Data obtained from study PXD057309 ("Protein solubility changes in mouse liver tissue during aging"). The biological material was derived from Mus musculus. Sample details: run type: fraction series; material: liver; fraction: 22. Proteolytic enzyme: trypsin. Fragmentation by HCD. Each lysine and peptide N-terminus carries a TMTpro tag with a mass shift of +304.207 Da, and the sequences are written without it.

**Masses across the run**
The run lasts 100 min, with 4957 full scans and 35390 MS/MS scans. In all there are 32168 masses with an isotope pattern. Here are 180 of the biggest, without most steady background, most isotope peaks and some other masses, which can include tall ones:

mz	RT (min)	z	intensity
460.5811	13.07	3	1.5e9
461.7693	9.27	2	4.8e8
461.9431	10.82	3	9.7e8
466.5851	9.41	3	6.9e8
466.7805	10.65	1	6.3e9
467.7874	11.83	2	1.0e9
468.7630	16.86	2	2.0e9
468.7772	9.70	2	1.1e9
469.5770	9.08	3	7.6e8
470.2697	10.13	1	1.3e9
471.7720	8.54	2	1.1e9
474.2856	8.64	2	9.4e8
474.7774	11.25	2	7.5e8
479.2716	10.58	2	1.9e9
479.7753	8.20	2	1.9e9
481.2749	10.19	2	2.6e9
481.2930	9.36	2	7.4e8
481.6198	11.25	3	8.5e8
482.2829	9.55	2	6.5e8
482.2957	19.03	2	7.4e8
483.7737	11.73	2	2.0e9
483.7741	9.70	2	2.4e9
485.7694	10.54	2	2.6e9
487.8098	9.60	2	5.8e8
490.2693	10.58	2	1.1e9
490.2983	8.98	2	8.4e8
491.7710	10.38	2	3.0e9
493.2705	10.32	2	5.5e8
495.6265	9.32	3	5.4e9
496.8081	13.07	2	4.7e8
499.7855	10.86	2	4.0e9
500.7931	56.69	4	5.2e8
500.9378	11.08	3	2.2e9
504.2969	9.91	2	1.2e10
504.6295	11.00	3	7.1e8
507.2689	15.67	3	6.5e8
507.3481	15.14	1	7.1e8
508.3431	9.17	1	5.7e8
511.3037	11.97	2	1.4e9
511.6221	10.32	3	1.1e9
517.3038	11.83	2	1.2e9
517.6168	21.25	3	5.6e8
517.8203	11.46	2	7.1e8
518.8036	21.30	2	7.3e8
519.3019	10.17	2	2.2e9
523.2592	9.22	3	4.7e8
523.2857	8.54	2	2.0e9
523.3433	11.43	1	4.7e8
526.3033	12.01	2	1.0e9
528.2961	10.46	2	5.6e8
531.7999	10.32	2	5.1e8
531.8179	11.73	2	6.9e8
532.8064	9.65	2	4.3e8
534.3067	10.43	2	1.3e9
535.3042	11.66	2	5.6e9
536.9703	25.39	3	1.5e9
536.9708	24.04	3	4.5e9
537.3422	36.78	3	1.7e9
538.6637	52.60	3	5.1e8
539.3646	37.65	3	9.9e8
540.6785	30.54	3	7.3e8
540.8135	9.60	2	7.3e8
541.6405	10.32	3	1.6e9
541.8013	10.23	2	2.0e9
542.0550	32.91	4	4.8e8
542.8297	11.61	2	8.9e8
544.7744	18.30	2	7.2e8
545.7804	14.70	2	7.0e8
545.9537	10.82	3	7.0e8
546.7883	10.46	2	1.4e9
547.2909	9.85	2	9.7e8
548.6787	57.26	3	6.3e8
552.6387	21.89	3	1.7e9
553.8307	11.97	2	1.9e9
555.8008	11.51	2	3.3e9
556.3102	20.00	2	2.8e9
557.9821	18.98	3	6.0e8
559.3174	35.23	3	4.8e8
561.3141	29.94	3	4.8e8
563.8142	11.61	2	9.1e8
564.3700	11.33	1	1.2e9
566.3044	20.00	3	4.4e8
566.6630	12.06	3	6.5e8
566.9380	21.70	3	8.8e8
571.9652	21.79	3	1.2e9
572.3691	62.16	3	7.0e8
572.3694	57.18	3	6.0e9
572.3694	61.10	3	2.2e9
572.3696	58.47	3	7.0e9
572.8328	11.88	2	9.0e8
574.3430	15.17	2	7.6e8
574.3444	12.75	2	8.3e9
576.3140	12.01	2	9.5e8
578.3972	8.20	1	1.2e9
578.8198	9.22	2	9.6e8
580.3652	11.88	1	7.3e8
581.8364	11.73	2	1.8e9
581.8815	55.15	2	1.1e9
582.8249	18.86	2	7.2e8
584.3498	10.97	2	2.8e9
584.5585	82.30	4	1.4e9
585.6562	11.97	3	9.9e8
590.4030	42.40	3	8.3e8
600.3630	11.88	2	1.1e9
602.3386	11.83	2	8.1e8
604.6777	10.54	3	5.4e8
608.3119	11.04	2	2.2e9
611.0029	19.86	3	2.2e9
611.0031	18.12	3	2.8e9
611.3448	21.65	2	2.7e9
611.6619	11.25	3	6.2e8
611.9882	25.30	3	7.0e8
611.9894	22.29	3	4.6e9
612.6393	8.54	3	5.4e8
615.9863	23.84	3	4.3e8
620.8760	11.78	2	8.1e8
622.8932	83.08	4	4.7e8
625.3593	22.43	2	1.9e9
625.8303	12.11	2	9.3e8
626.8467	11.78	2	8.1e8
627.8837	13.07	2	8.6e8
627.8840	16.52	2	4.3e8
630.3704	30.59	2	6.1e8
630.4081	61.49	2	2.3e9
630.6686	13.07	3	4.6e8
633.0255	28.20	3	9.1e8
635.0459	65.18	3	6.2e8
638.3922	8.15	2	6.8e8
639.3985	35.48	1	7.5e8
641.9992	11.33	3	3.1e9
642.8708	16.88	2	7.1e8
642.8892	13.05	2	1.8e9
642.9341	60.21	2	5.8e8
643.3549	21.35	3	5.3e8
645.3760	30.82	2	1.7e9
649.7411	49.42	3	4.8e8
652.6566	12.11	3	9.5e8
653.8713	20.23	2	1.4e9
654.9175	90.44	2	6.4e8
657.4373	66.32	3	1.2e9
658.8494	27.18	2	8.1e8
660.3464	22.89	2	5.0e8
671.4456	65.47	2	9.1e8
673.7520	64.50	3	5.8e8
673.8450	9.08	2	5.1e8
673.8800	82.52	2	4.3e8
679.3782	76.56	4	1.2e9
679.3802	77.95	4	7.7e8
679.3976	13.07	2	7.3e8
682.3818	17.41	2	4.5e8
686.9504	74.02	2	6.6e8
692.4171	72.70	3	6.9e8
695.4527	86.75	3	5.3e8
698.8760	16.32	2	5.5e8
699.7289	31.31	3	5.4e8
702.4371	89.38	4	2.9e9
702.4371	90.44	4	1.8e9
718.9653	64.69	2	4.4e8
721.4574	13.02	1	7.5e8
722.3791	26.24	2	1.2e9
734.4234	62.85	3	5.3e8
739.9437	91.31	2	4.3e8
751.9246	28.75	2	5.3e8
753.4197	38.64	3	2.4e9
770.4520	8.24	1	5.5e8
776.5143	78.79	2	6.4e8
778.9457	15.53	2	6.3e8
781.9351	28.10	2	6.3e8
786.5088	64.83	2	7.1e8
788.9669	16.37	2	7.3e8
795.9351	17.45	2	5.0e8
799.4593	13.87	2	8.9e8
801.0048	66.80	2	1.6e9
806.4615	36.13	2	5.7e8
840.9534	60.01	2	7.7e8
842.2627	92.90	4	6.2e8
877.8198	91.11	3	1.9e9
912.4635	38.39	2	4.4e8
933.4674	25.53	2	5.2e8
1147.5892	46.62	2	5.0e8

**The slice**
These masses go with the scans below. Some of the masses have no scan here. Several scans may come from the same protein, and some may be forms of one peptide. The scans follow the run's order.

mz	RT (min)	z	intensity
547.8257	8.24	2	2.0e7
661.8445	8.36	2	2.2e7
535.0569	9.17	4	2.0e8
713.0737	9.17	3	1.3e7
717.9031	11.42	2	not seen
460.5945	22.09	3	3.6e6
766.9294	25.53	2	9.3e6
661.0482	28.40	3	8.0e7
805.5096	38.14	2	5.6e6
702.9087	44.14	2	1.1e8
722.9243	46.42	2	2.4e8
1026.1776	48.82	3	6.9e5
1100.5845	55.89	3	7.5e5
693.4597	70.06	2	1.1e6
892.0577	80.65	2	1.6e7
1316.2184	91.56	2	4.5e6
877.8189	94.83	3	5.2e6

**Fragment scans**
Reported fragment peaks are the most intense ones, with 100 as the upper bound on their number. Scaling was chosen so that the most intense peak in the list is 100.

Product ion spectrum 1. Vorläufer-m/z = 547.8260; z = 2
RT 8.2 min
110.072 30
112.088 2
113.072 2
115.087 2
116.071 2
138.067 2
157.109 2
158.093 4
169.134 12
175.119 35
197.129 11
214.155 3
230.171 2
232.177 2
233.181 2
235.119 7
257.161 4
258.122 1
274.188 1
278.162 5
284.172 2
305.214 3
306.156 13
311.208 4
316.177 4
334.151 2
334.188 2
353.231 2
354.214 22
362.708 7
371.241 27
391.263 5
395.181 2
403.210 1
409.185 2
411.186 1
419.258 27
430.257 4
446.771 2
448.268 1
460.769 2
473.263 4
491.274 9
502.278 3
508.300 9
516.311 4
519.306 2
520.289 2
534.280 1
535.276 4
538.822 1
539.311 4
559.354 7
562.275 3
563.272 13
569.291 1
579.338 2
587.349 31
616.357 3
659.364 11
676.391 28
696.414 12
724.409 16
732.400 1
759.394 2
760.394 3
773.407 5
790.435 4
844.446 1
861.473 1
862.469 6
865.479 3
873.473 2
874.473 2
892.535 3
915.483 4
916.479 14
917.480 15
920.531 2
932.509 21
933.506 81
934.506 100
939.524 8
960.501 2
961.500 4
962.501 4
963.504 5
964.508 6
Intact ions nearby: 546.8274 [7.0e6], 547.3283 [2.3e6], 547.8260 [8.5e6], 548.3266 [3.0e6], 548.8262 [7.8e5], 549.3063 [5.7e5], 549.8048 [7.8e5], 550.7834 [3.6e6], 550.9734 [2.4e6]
Rank 1: NPAHPVR
Est. probability: 0.99
Source protein: Plectin (Plec, Q9QXS1)
Annotation: 175.12 (y1); 274.19 (y2); 371.24 (y3); 508.30 (y4); 579.34 (y5); 676.39 (y6); 419.26 (b1); 516.31 (b2); 587.35 (b3); 724.41 (b4); 362.71 (b4(2+)); 920.53 (b6); 460.77 (b6(2+)); 157.11 (y1-H2O); 158.09 (y1-NH3); 257.16 (y2-NH3); 353.23 (y3-H2O); 354.21 (y3-NH3); 491.27 (y4-NH3); 659.36 (y6-NH3); 391.26 (a1); 559.35 (a3); 696.41 (a4); 892.54 (a6); 538.82 (p-H2O(2+)); 539.31 (p-NH3(2+)); 306.16 (internal PAH); 334.19 (internal HPV); 403.21 (internal PAHP); 502.28 (internal PAHPV); 110.07 (imm. H); 112.09 (imm. R-NH3); 305.21 (cleaved tag)

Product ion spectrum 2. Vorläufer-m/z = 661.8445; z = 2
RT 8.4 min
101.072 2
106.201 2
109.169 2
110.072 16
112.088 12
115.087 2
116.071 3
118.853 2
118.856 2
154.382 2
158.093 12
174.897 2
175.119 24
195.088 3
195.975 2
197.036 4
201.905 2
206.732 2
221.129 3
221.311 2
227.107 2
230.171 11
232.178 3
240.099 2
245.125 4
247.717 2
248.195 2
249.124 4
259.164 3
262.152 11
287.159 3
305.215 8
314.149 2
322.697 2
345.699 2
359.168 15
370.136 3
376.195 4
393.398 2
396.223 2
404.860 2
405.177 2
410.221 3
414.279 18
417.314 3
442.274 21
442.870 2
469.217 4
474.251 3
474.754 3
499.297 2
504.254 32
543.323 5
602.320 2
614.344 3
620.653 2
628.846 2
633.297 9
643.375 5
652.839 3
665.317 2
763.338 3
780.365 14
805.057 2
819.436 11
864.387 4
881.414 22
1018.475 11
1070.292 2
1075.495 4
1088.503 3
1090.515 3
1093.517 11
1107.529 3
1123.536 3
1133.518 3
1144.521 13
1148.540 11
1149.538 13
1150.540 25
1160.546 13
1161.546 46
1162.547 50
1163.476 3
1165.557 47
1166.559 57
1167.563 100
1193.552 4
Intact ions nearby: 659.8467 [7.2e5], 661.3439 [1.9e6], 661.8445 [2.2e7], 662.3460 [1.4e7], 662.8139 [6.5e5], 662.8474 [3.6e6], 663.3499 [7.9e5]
Rank 1: HTFEQNSR
Est. probability: 0.99
Source protein: Protein transport protein Sec16A (Sec16a, E9QAT4)
Annotation: 175.12 (y1); 262.15 (y2); 376.20 (y3); 504.25 (y4); 633.30 (y5); 780.37 (y6); 881.41 (y7); 442.27 (b1); 543.32 (b2); 819.44 (b4); 410.22 (b4(2+)); 474.25 (b5(2+)); 158.09 (y1-NH3); 245.13 (y2-NH3); 359.17 (y3-NH3); 763.34 (y6-NH3); 864.39 (y7-NH3); 414.28 (a1); 652.84 (p-H2O(2+)); 405.18 (internal FEQ); 101.07 (imm. Q); 110.07 (imm. H); 112.09 (imm. R-NH3); 305.22 (cleaved tag); 474.75 (b5(2+) iso1)

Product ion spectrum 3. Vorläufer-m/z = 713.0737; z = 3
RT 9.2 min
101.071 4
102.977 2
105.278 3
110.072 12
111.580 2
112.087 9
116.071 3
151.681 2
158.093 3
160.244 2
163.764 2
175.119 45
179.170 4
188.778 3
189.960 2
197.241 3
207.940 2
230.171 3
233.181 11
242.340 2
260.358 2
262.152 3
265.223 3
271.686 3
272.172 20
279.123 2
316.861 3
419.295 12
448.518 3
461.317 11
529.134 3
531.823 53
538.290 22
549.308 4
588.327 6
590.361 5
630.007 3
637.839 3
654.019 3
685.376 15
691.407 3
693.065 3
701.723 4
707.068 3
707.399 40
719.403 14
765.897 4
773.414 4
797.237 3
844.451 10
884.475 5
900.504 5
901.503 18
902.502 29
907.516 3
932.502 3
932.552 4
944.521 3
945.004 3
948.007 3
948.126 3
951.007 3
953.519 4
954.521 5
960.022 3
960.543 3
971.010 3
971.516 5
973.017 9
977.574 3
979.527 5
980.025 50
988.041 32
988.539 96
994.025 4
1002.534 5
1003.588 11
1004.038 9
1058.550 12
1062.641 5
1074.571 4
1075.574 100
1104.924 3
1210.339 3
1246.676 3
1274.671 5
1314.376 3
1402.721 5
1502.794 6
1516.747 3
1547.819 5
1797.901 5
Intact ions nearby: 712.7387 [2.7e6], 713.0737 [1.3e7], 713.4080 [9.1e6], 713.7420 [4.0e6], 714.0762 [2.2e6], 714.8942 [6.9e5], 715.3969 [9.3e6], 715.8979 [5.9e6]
Rank 1: REEAAVDAQQQKR
Est. probability: 0.99
Source protein: Plectin (Plec, Q9QXS1)
Annotation: 175.12 (y1); 1062.64 (y6); 531.82 (y6(2+)); 461.32 (b1); 590.36 (b2); 719.40 (b3); 960.54 (b6); 1075.57 (b7); 538.29 (b7(2+)); 1274.67 (b9); 637.84 (b9(2+)); 1402.72 (b10); 765.90 (b11(2+)); 158.09 (y1-NH3); 773.41 (b4-NH3); 844.45 (b5-NH3); 1058.55 (b7-NH3); 691.41 (a3); 932.55 (a6); 1246.68 (a9); 707.07 (p-H2O(3+)); 707.40 (p-NH3(3+)); 101.07 (imm. Q); 112.09 (imm. R-NH3)

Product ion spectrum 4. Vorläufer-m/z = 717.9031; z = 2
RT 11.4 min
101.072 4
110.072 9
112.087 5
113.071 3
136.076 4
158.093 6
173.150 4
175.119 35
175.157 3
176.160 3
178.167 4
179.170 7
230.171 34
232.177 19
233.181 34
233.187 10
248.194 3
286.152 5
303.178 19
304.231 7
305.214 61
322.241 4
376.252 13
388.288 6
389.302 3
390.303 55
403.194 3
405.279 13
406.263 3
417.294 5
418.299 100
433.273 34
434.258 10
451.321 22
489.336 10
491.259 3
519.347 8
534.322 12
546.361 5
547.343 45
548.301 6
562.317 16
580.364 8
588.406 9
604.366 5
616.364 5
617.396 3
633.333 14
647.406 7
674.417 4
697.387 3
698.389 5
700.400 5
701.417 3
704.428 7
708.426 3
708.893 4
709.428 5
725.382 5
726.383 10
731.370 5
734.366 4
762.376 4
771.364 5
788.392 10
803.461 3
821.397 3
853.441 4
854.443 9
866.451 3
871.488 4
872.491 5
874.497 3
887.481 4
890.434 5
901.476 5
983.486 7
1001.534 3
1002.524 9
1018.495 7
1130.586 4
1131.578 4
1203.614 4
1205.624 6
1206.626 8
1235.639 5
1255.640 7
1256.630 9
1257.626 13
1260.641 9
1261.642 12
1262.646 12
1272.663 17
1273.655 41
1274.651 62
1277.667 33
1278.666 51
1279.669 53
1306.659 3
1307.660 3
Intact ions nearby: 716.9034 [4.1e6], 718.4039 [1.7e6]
Rank 1: QTLGPTTEQR
Est. probability: 0.90
Source protein: Alanine--tRNA ligase, mitochondrial (Aars2, Q14CH7)
Annotation: 175.12 (y1); 303.18 (y2); 731.37 (y6); 788.39 (y7); 901.48 (y8); 1002.52 (y9); 433.27 (b1); 534.32 (b2); 647.41 (b3); 704.43 (b4); 158.09 (y1-NH3); 286.15 (y2-NH3); 771.36 (y7-NH3); 405.28 (a1); 708.89 (p-H2O(2+)); 101.07 (imm. Q); 112.09 (imm. R-NH3); 305.21 (cleaved tag)
Apparently also in the isolation window: LQQEAAATGSR, 2+, precursor 718.40. Ions: 491.26 (y5); 546.36 (b2); 633.33 (y7); 674.42 (b3); 762.38 (y8); 803.46 (b4); 874.50 (b5); 890.43 (y9); 1018.50 (y10)

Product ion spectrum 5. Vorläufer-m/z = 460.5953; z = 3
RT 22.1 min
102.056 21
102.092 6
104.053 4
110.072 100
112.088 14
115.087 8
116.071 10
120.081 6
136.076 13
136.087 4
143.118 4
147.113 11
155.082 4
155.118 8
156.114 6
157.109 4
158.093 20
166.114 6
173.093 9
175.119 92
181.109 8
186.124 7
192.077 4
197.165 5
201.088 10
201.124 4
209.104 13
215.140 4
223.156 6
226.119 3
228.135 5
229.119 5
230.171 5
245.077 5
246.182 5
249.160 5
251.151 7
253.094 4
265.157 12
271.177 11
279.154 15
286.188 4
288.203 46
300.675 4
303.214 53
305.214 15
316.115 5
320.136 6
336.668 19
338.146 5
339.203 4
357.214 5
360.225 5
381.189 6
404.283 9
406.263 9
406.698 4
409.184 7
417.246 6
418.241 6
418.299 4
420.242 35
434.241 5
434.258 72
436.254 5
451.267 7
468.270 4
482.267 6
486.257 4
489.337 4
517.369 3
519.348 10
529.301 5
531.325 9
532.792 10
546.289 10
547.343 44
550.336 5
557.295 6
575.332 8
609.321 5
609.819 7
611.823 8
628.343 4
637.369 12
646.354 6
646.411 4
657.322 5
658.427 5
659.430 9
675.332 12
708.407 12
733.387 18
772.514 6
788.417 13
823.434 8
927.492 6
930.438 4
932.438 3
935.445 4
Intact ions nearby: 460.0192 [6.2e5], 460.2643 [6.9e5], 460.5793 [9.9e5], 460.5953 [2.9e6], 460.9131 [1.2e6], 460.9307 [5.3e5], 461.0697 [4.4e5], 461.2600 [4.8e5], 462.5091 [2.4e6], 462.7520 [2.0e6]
Rank 1: MRIEEEIR
Est. probability: 0.99
Source protein: Plectin (Plec, Q9QXS1)
Annotation: 175.12 (y1); 288.20 (y2); 417.25 (y3); 546.29 (y4); 675.33 (y5); 788.42 (y6); 436.25 (b1); 482.27 (b5(2+)); 157.11 (y1-H2O); 158.09 (y1-NH3); 271.18 (y2-NH3); 657.32 (y5-H2O); 927.49 (y7-NH3); 575.33 (b2-NH3); 102.06 (imm. E); 104.05 (imm. M); 112.09 (imm. R-NH3); 305.21 (cleaved tag)

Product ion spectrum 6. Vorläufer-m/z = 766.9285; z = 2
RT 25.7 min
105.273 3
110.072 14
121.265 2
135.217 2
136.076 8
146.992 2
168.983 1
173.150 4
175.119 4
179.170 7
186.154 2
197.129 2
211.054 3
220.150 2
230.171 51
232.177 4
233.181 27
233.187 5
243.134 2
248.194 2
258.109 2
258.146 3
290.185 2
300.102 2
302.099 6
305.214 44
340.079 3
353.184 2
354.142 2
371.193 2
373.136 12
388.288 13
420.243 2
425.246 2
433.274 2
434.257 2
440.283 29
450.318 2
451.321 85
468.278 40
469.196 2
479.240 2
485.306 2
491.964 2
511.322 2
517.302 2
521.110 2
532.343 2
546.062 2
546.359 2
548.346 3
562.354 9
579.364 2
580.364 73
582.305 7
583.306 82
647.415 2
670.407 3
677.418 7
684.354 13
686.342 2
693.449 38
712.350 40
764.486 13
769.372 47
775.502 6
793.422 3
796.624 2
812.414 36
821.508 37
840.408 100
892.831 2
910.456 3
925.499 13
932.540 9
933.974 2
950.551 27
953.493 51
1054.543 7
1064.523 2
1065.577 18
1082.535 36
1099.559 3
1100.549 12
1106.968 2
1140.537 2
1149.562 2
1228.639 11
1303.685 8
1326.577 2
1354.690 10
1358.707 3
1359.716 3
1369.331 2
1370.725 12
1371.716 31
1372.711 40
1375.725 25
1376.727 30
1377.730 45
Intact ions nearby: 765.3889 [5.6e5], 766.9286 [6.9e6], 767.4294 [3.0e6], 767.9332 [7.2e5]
Rank 1: YDEGAIEK
Est. probability: 0.99
Source protein: Succinyl-CoA:glutarate CoA-transferase (Sugct, Q7TNE1)
Annotation: 451.32 (y1); 580.36 (y2); 693.45 (y3); 764.49 (y4); 821.51 (y5); 950.55 (y6); 1065.58 (y7); 468.28 (b1); 583.31 (b2); 712.35 (b3); 769.37 (b4); 840.41 (b5); 953.49 (b6); 1082.54 (b7); 562.35 (y2-H2O); 932.54 (y6-H2O); 1064.52 (b7-H2O); 440.28 (a1); 684.35 (a3); 812.41 (a5); 925.50 (a6); 1054.54 (a7); 243.13 (internal IE); 258.11 (internal EGA); 302.10 (internal DEG); 371.19 (internal EGAI); 373.14 (internal DEGA); 136.08 (imm. Y); 305.21 (cleaved tag)

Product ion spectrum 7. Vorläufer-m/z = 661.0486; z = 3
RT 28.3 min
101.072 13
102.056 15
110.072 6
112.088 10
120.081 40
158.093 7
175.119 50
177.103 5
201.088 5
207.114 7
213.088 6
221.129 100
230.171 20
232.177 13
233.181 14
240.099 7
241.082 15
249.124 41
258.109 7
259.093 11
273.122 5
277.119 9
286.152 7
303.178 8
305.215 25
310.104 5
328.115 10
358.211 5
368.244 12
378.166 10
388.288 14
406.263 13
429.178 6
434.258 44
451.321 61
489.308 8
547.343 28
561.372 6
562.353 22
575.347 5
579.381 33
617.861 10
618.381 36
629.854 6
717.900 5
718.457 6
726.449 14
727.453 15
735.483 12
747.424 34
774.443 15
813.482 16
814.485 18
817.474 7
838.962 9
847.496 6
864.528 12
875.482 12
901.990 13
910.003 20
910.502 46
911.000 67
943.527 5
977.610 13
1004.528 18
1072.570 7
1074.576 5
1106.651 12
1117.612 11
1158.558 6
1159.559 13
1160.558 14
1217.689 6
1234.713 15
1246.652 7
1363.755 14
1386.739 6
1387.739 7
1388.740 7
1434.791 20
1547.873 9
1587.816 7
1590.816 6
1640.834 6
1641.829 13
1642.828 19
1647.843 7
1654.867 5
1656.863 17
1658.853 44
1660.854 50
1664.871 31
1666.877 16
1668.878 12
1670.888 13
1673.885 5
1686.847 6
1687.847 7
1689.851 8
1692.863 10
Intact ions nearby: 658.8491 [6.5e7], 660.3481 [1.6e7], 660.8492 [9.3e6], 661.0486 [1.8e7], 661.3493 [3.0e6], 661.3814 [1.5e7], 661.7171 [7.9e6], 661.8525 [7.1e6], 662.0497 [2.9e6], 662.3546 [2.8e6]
Rank 1: ELAEQELEKQR
Est. probability: 0.99
Source protein: Plectin (Plec, Q9QXS1)
Annotation: 175.12 (y1); 303.18 (y2); 735.48 (y3); 368.24 (y3(2+)); 864.53 (y4); 977.61 (y5); 489.31 (y5(2+)); 1106.65 (y6); 1234.71 (y7); 617.86 (y7(2+)); 1363.76 (y8); 1434.79 (y9); 717.90 (y9(2+)); 1547.87 (y10); 774.44 (y10(2+)); 434.26 (b1); 547.34 (b2); 618.38 (b3); 747.42 (b4); 875.48 (b5); 1004.53 (b6); 1117.61 (b7); 1246.65 (b8); 158.09 (y1-NH3); 286.15 (y2-NH3); 718.46 (y3-NH3); 847.50 (y4-NH3); 1217.69 (y7-NH3); 406.26 (a1); 101.07 (imm. Q); 102.06 (imm. E); 112.09 (imm. R-NH3); 305.22 (cleaved tag)

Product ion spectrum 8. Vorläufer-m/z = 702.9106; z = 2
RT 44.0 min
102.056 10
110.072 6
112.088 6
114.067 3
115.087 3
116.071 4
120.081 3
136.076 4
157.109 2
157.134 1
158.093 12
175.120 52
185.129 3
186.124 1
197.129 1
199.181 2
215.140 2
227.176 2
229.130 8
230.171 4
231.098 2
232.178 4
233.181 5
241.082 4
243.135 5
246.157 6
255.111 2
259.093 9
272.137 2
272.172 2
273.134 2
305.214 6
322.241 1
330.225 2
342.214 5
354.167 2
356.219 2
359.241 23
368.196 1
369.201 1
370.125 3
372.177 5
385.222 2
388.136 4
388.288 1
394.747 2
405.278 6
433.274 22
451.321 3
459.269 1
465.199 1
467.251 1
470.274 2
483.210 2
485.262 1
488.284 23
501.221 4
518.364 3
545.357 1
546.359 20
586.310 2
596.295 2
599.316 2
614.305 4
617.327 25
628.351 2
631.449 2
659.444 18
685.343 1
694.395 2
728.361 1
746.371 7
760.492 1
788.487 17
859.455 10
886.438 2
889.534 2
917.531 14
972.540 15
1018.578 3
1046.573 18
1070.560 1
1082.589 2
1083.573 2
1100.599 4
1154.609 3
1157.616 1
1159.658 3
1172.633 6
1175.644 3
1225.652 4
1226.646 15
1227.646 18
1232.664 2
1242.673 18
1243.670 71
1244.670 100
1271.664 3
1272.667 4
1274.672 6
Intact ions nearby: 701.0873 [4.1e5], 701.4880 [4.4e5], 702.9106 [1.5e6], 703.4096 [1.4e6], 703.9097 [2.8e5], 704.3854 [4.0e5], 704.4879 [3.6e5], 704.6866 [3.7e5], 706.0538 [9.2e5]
Rank 1: QLLEEELAR
Est. probability: 0.99
Source protein: Plectin (Plec, Q9QXS1)
Annotation: 175.12 (y1); 246.16 (y2); 359.24 (y3); 488.28 (y4); 617.33 (y5); 746.37 (y6); 859.46 (y7); 972.54 (y8); 433.27 (b1); 546.36 (b2); 659.44 (b3); 788.49 (b4); 917.53 (b5); 1046.57 (b6); 1159.66 (b7); 157.11 (y1-H2O); 158.09 (y1-NH3); 229.13 (y2-NH3); 342.21 (y3-NH3); 470.27 (y4-H2O); 599.32 (y5-H2O); 728.36 (y6-H2O); 405.28 (a1); 518.36 (a2); 631.45 (a3); 760.49 (a4); 889.53 (a5); 1018.58 (a6); 694.40 (p-NH3(2+)); 157.13 (internal LA-CO); 185.13 (internal LA); 199.18 (internal LL-CO); 215.14 (internal LE-CO); 227.18 (internal LL); 231.10 (internal EE-CO); 241.08 (internal EE-H2O); 243.14 (internal LE); 259.09 (internal EE); 354.17 (internal LEE-H2O); 356.22 (internal LLE); 370.13 (internal EEE-H2O); 372.18 (internal LEE); 388.14 (internal EEE); 485.26 (internal LLEE); 501.22 (internal LEEE); 102.06 (imm. E); 112.09 (imm. R-NH3); 305.21 (cleaved tag)

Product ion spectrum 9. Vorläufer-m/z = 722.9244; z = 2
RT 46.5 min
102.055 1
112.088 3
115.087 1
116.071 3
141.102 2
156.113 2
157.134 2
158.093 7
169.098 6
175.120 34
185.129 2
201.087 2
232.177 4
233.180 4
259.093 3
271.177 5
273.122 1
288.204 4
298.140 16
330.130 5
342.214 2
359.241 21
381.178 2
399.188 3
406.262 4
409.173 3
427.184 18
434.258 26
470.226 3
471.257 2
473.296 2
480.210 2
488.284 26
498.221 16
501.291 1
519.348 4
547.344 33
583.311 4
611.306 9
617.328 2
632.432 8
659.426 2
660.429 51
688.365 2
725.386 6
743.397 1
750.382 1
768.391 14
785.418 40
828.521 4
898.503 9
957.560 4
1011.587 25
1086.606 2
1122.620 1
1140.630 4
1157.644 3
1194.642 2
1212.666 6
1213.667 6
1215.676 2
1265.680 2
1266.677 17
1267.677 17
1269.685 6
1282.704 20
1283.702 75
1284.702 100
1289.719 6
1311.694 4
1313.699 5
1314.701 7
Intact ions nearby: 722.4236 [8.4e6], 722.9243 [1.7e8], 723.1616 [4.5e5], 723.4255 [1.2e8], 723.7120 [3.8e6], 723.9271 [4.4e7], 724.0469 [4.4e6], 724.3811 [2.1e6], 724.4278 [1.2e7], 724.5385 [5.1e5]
Rank 1: ELIPAEEALR
Est. probability: 0.99
Source protein: Plectin (Plec, Q9QXS1)
Annotation: 175.12 (y1); 288.20 (y2); 359.24 (y3); 488.28 (y4); 617.33 (y5); 688.37 (y6); 785.42 (y7); 898.50 (y8); 1011.59 (y9); 434.26 (b1); 547.34 (b2); 660.43 (b3); 828.52 (b5); 957.56 (b6); 1086.61 (b7); 1157.64 (b8); 158.09 (y1-NH3); 271.18 (y2-NH3); 342.21 (y3-NH3); 471.26 (y4-NH3); 768.39 (y7-NH3); 406.26 (a1); 519.35 (a2); 632.43 (a3); 141.10 (internal PA-CO); 157.13 (internal AL-CO); 169.10 (internal PA); 185.13 (internal AL); 201.09 (internal AE); 259.09 (internal EE); 298.14 (internal PAE); 330.13 (internal AEE); 427.18 (internal PAEE); 498.22 (internal PAEEA); 611.31 (internal PAEEAL); 102.06 (imm. E); 112.09 (imm. R-NH3)

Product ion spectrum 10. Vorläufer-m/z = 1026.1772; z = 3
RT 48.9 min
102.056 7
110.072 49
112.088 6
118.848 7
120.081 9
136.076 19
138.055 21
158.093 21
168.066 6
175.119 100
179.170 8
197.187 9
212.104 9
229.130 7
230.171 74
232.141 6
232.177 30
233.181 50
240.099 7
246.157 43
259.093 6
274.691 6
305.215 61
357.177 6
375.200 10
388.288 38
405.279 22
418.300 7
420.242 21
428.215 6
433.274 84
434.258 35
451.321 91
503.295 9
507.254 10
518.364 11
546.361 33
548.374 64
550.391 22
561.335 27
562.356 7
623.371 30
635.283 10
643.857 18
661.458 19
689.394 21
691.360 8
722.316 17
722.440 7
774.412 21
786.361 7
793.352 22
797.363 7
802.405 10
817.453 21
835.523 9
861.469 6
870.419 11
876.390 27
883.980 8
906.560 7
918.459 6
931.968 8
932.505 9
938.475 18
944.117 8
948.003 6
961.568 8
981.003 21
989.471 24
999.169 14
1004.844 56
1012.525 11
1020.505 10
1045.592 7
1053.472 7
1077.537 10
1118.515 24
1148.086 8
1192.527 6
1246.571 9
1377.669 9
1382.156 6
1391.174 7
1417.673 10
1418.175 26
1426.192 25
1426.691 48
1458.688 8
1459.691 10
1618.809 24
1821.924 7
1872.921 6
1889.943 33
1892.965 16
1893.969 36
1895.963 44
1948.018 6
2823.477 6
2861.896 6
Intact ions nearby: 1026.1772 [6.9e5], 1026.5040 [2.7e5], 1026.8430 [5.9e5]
Rank 1: QQQQMEQEKQELM(ox)ASMEEAR
Est. probability: 0.99
Source protein: Plectin (Plec, Q9QXS1)
Annotation: 175.12 (y1); 246.16 (y2); 375.20 (y3); 635.28 (y5); 722.32 (y6); 793.35 (y7); 1053.47 (y9); 433.27 (b1); 561.34 (b2); 689.39 (b3); 817.45 (b4); 1077.54 (b6); 883.98 (b9(2+)); 948.00 (b10(2+)); 1012.53 (b11(2+)); 158.09 (y1-NH3); 229.13 (y2-NH3); 876.39 (y8-CH4SO); 989.47 (y9-CH4SO); 1118.52 (y10-CH4SO); 1246.57 (y11-CH4SO); 405.28 (a1); 1004.84 (p-CH4SO(3+)); 1020.51 (p-NH3(3+)); 102.06 (imm. E); 112.09 (imm. R-NH3); 305.22 (cleaved tag)

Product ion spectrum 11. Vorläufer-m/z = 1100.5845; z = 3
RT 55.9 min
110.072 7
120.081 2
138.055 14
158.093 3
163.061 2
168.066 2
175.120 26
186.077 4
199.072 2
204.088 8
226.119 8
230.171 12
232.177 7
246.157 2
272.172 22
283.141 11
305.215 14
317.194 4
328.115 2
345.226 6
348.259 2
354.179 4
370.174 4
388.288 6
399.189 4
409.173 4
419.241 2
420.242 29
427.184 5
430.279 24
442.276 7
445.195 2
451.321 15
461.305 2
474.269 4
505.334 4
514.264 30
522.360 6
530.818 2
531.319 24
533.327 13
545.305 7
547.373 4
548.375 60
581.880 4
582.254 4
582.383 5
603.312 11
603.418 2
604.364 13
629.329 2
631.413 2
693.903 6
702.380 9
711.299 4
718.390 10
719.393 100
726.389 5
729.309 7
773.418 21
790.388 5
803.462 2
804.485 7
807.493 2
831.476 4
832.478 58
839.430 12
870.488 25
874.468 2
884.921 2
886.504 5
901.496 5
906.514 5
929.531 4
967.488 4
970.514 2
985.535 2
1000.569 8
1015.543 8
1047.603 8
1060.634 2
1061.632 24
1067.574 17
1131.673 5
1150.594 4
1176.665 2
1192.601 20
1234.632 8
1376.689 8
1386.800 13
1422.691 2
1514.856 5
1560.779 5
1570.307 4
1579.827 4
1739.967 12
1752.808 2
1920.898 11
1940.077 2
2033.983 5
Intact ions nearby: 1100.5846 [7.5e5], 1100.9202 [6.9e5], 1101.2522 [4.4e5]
Rank 1: DLADLPAGGSETEPQGAPIDLREDPK
Est. probability: 0.99
Source protein: Solute carrier family 38 member 10 (Slc38a10, Q5I012)
Annotation: 451.32 (y1); 548.38 (y2); 1061.63 (y6); 531.32 (y6(2+)); 1176.67 (y7); 1386.80 (y9); 693.90 (y9(2+)); 1514.86 (y11); 1739.97 (y13); 870.49 (y13(2+)); 985.54 (y15(2+)); 1150.59 (y19(2+)); 1234.63 (y21(2+)); 420.24 (b1); 533.33 (b2); 604.36 (b3); 719.39 (b4); 832.48 (b5); 929.53 (b6); 1000.57 (b7); 1560.78 (b13); 1376.69 (b24(2+)); 505.33 (a2); 804.49 (a5); 226.12 (internal PQ); 283.14 (internal PQG); 354.18 (internal PQGA); 370.17 (internal PAGGS); 514.26 (internal DLRE); 305.22 (cleaved tag)

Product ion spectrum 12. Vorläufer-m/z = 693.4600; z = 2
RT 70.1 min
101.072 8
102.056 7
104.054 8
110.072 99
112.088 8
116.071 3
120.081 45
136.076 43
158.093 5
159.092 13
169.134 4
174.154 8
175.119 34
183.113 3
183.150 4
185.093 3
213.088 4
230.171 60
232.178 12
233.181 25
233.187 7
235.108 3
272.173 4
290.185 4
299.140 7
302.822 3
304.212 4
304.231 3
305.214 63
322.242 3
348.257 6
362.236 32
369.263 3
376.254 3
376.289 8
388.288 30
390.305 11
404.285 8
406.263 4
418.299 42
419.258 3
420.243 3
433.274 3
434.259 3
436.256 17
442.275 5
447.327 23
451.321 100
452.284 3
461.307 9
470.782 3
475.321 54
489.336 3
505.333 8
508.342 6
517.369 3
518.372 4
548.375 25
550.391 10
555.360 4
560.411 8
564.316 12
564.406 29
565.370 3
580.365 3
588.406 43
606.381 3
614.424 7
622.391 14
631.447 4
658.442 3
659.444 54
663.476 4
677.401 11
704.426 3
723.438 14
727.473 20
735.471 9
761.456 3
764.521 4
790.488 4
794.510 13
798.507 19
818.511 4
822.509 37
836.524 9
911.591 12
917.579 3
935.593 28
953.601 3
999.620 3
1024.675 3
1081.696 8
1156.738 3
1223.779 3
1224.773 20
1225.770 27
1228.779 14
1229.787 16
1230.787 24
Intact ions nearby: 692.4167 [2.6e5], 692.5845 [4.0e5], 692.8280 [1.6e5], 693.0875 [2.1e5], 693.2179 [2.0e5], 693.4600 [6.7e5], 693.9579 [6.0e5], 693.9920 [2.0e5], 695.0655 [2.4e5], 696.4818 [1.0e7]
Rank 1: GLLAYLK
Est. probability: 0.90
Runners-up: GLLAYIK, 0.10
Leucine and isoleucine cannot be told apart here.
Source protein: 1-acyl-sn-glycerol-3-phosphate acyltransferase gamma (Agpat3, Q9D517)
Annotation, taking the likeliest candidate: 451.32 (y1); 564.41 (y2); 727.47 (y3); 798.51 (y4); 911.59 (y5); 1024.68 (y6); 362.24 (b1); 475.32 (b2); 588.41 (b3); 659.44 (b4); 822.51 (b5); 935.59 (b6); 917.58 (b6-H2O); 447.33 (a2); 560.41 (a3); 631.45 (a4); 794.51 (a5); 136.08 (imm. Y); 305.21 (cleaved tag)

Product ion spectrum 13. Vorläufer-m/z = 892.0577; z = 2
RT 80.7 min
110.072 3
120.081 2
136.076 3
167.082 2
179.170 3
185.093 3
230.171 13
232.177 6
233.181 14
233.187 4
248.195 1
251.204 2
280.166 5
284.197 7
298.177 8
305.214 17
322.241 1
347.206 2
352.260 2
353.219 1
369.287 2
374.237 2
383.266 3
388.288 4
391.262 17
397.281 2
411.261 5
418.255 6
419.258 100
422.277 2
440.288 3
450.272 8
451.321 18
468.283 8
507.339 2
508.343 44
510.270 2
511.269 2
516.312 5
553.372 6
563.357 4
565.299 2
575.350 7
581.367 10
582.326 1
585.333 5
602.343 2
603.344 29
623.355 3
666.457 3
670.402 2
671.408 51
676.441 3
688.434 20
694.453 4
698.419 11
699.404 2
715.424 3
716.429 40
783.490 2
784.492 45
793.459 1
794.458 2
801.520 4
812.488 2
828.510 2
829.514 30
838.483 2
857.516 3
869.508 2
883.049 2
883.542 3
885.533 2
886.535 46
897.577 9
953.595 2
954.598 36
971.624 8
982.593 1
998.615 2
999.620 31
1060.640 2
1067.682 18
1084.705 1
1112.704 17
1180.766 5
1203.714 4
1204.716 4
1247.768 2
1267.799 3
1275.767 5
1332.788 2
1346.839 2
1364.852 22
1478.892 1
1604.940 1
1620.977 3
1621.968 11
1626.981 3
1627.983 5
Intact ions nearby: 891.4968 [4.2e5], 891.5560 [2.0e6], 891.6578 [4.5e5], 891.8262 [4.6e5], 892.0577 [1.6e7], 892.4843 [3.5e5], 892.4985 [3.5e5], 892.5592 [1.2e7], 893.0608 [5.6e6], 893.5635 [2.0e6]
Rank 1: NPSLLGILYGK
Est. probability: 0.99
Source protein: 1-acyl-sn-glycerol-3-phosphate acyltransferase gamma (Agpat3, Q9D517)
Annotation: 451.32 (y1); 508.34 (y2); 671.41 (y3); 784.49 (y4); 897.58 (y5); 954.60 (y6); 1067.68 (y7); 1180.77 (y8); 1267.80 (y9); 1364.85 (y10); 419.26 (b1); 516.31 (b2); 603.34 (b3); 716.43 (b4); 829.51 (b5); 886.54 (b6); 999.62 (b7); 1112.70 (b8); 1275.77 (b9); 1332.79 (b10); 1346.84 (y10-H2O); 585.33 (b3-H2O); 698.42 (b4-H2O); 699.40 (b4-NH3); 812.49 (b5-NH3); 869.51 (b6-NH3); 982.59 (b7-NH3); 391.26 (a1); 575.35 (a3); 688.43 (a4); 801.52 (a5); 971.62 (a7); 1084.71 (a8); 1247.77 (a9); 883.05 (p-H2O(2+)); 883.54 (p-NH3(2+)); 167.08 (internal PS-H2O); 185.09 (internal PS); 280.17 (internal PSL-H2O); 284.20 (internal LLG); 298.18 (internal PSL); 397.28 (internal LLGI); 411.26 (internal PSLL); 468.28 (internal PSLLG); 581.37 (internal PSLLGI); 136.08 (imm. Y); 305.21 (cleaved tag)

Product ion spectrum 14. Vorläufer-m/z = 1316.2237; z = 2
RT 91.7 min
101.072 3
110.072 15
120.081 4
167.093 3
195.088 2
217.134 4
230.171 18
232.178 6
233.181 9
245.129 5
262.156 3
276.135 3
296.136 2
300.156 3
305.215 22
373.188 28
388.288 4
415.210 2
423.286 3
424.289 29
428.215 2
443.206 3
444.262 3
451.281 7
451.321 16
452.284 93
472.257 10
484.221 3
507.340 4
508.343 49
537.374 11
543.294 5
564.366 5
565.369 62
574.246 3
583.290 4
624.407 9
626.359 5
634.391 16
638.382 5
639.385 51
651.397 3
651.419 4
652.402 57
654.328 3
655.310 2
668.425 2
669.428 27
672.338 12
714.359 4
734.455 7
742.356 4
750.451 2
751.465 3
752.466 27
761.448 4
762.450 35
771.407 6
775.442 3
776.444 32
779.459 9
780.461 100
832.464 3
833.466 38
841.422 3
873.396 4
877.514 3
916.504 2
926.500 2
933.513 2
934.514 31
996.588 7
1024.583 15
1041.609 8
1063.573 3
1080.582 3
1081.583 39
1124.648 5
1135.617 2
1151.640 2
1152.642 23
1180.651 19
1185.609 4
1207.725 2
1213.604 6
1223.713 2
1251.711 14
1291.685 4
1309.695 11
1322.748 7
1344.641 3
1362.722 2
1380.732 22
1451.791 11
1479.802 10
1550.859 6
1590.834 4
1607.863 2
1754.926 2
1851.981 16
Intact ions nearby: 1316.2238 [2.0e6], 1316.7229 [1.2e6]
Rank 1: FLSQPFQVAEVFTGHMGK
Est. probability: 0.99
Source protein: ATP synthase F(1) complex catalytic subunit beta, mitochondrial (Atp5f1b, P56480)
Annotation: 451.32 (y1); 508.34 (y2); 639.39 (y3); 776.44 (y4); 833.47 (y5); 934.51 (y6); 1081.58 (y7); 1180.65 (y8); 1309.70 (y9); 1380.73 (y10); 1479.80 (y11); 1607.86 (y12); 1754.93 (y13); 1851.98 (y14); 926.50 (y14(2+)); 452.28 (b1); 565.37 (b2); 652.40 (b3); 780.46 (b4); 877.51 (b5); 1024.58 (b6); 1152.64 (b7); 1251.71 (b8); 1322.75 (b9); 1451.79 (b10); 1550.86 (b11); 916.50 (y6-H2O); 1063.57 (y7-H2O); 1291.69 (y9-H2O); 1362.72 (y10-H2O); 1590.83 (y12-NH3); 634.39 (b3-H2O); 762.45 (b4-H2O); 1135.62 (b7-NH3); 424.29 (a1); 537.37 (a2); 624.41 (a3); 752.47 (a4); 996.59 (a6); 1124.65 (a7); 1223.71 (a8); 167.09 (internal GH-CO); 195.09 (internal GH); 217.13 (internal PF-CO); 245.13 (internal PF); 276.14 (internal FQ); 296.14 (internal TGH); 300.16 (internal VAE); 373.19 (internal QPF); 428.22 (internal QVAE); 443.21 (internal FTGH); 472.26 (internal PFQV); 543.29 (internal PFQVA); 672.34 (internal PFQVAE); 101.07 (imm. Q); 110.07 (imm. H); 120.08 (imm. F); 305.22 (cleaved tag)

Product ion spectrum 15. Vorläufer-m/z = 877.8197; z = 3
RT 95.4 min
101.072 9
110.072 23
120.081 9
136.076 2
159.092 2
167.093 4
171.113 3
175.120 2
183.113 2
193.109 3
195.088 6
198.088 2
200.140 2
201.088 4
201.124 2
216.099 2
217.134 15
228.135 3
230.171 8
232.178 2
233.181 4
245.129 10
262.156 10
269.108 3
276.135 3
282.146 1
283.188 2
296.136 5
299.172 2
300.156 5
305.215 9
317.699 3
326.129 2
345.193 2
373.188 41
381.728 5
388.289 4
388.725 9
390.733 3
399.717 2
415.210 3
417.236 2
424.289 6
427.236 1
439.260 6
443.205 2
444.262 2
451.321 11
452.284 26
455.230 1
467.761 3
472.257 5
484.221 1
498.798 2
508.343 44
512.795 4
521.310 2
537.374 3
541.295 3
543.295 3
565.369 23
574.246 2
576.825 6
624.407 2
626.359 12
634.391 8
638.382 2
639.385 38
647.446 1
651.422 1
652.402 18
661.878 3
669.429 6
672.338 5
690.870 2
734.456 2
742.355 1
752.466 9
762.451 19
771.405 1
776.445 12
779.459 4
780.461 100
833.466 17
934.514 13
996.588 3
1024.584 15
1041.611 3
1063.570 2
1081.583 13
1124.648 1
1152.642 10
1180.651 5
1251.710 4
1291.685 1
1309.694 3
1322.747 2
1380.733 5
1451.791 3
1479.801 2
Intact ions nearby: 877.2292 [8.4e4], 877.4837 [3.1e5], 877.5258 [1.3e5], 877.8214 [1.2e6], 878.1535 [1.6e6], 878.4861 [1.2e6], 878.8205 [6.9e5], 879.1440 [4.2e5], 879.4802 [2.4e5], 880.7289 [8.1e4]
The same neutral mass as scan 14, in a different charge state, but 4 min later. The peaks in common include scan 14's y4, y5, y6, y7, y8, y9, y10 and y11.
Rank 1: FLSQPFQVAEVFTGHMGK
Est. probability: 0.99
Source protein: ATP synthase F(1) complex catalytic subunit beta, mitochondrial (Atp5f1b, P56480)
Annotation: 451.32 (y1); 508.34 (y2); 639.39 (y3); 776.45 (y4); 388.73 (y4(2+)); 833.47 (y5); 417.24 (y5(2+)); 934.51 (y6); 467.76 (y6(2+)); 1081.58 (y7); 541.30 (y7(2+)); 1180.65 (y8); 1309.69 (y9); 1380.73 (y10); 690.87 (y10(2+)); 1479.80 (y11); 452.28 (b1); 565.37 (b2); 652.40 (b3); 780.46 (b4); 1024.58 (b6); 1152.64 (b7); 1251.71 (b8); 1322.75 (b9); 1451.79 (b10); 1063.57 (y7-H2O); 1291.69 (y9-H2O); 634.39 (b3-H2O); 762.45 (b4-H2O); 424.29 (a1); 537.37 (a2); 624.41 (a3); 752.47 (a4); 996.59 (a6); 1124.65 (a7); 167.09 (internal GH-CO); 171.11 (internal VA); 183.11 (internal LS-H2O); 195.09 (internal GH); 198.09 (internal SQ-H2O); 200.14 (internal QV-CO); 201.09 (internal AE); 201.12 (internal LS); 216.10 (internal SQ); 217.13 (internal PF-CO); 228.14 (internal QV); 245.13 (internal PF); 269.11 (internal HM); 276.14 (internal FQ); 282.15 (internal VAE-H2O); 296.14 (internal TGH); 299.17 (internal QVA); 300.16 (internal VAE); 326.13 (internal GHM); 373.19 (internal QPF); 443.21 (internal FTGH); 472.26 (internal PFQV); 543.30 (internal PFQVA); 672.34 (internal PFQVAE); 101.07 (imm. Q); 110.07 (imm. H); 120.08 (imm. F); 305.22 (cleaved tag)

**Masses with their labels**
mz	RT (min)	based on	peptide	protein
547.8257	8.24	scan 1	NPAHPVR	Plec
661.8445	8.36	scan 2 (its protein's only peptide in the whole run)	HTFEQNSR	Sec16a (rests on one peptide)
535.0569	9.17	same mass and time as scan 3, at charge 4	REEAAVDAQQQKR	Plec
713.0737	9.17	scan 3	REEAAVDAQQQKR	Plec
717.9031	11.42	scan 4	QTLGPTTEQR	Aars2
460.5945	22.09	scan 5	MRIEEEIR	Plec
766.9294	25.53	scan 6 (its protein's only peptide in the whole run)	YDEGAIEK	Sugct (rests on one peptide)
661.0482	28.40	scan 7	ELAEQELEKQR	Plec
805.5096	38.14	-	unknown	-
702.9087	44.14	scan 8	QLLEEELAR	Plec
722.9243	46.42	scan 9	ELIPAEEALR	Plec
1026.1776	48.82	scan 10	QQQQMEQEKQELM(ox)ASMEEAR	Plec
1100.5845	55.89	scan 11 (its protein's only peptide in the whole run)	DLADLPAGGSETEPQGAPIDLREDPK	Slc38a10 (rests on one peptide)
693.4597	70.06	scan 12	GLLAYLK	Agpat3
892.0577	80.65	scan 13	NPSLLGILYGK	Agpat3
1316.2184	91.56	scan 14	FLSQPFQVAEVFTGHMGK	Atp5f1b
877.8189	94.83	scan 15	FLSQPFQVAEVFTGHMGK	Atp5f1b

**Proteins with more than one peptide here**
- Scans 1, 3, 5, 7, 8, 9 and 10: 7 peptides of Plectin (Plec, Q9QXS1). These scans cover residues 943-949, 1549-1561, 1593-1600, 1833-1843, 1875-1883, 2682-2701 and 3933-3942 of its 4691 residues.
- Scans 12 and 13: 2 peptides of 1-acyl-sn-glycerol-3-phosphate acyltransferase gamma (Agpat3, Q9D517). These scans cover residues 2-8 and 237-247 of its 376 residues.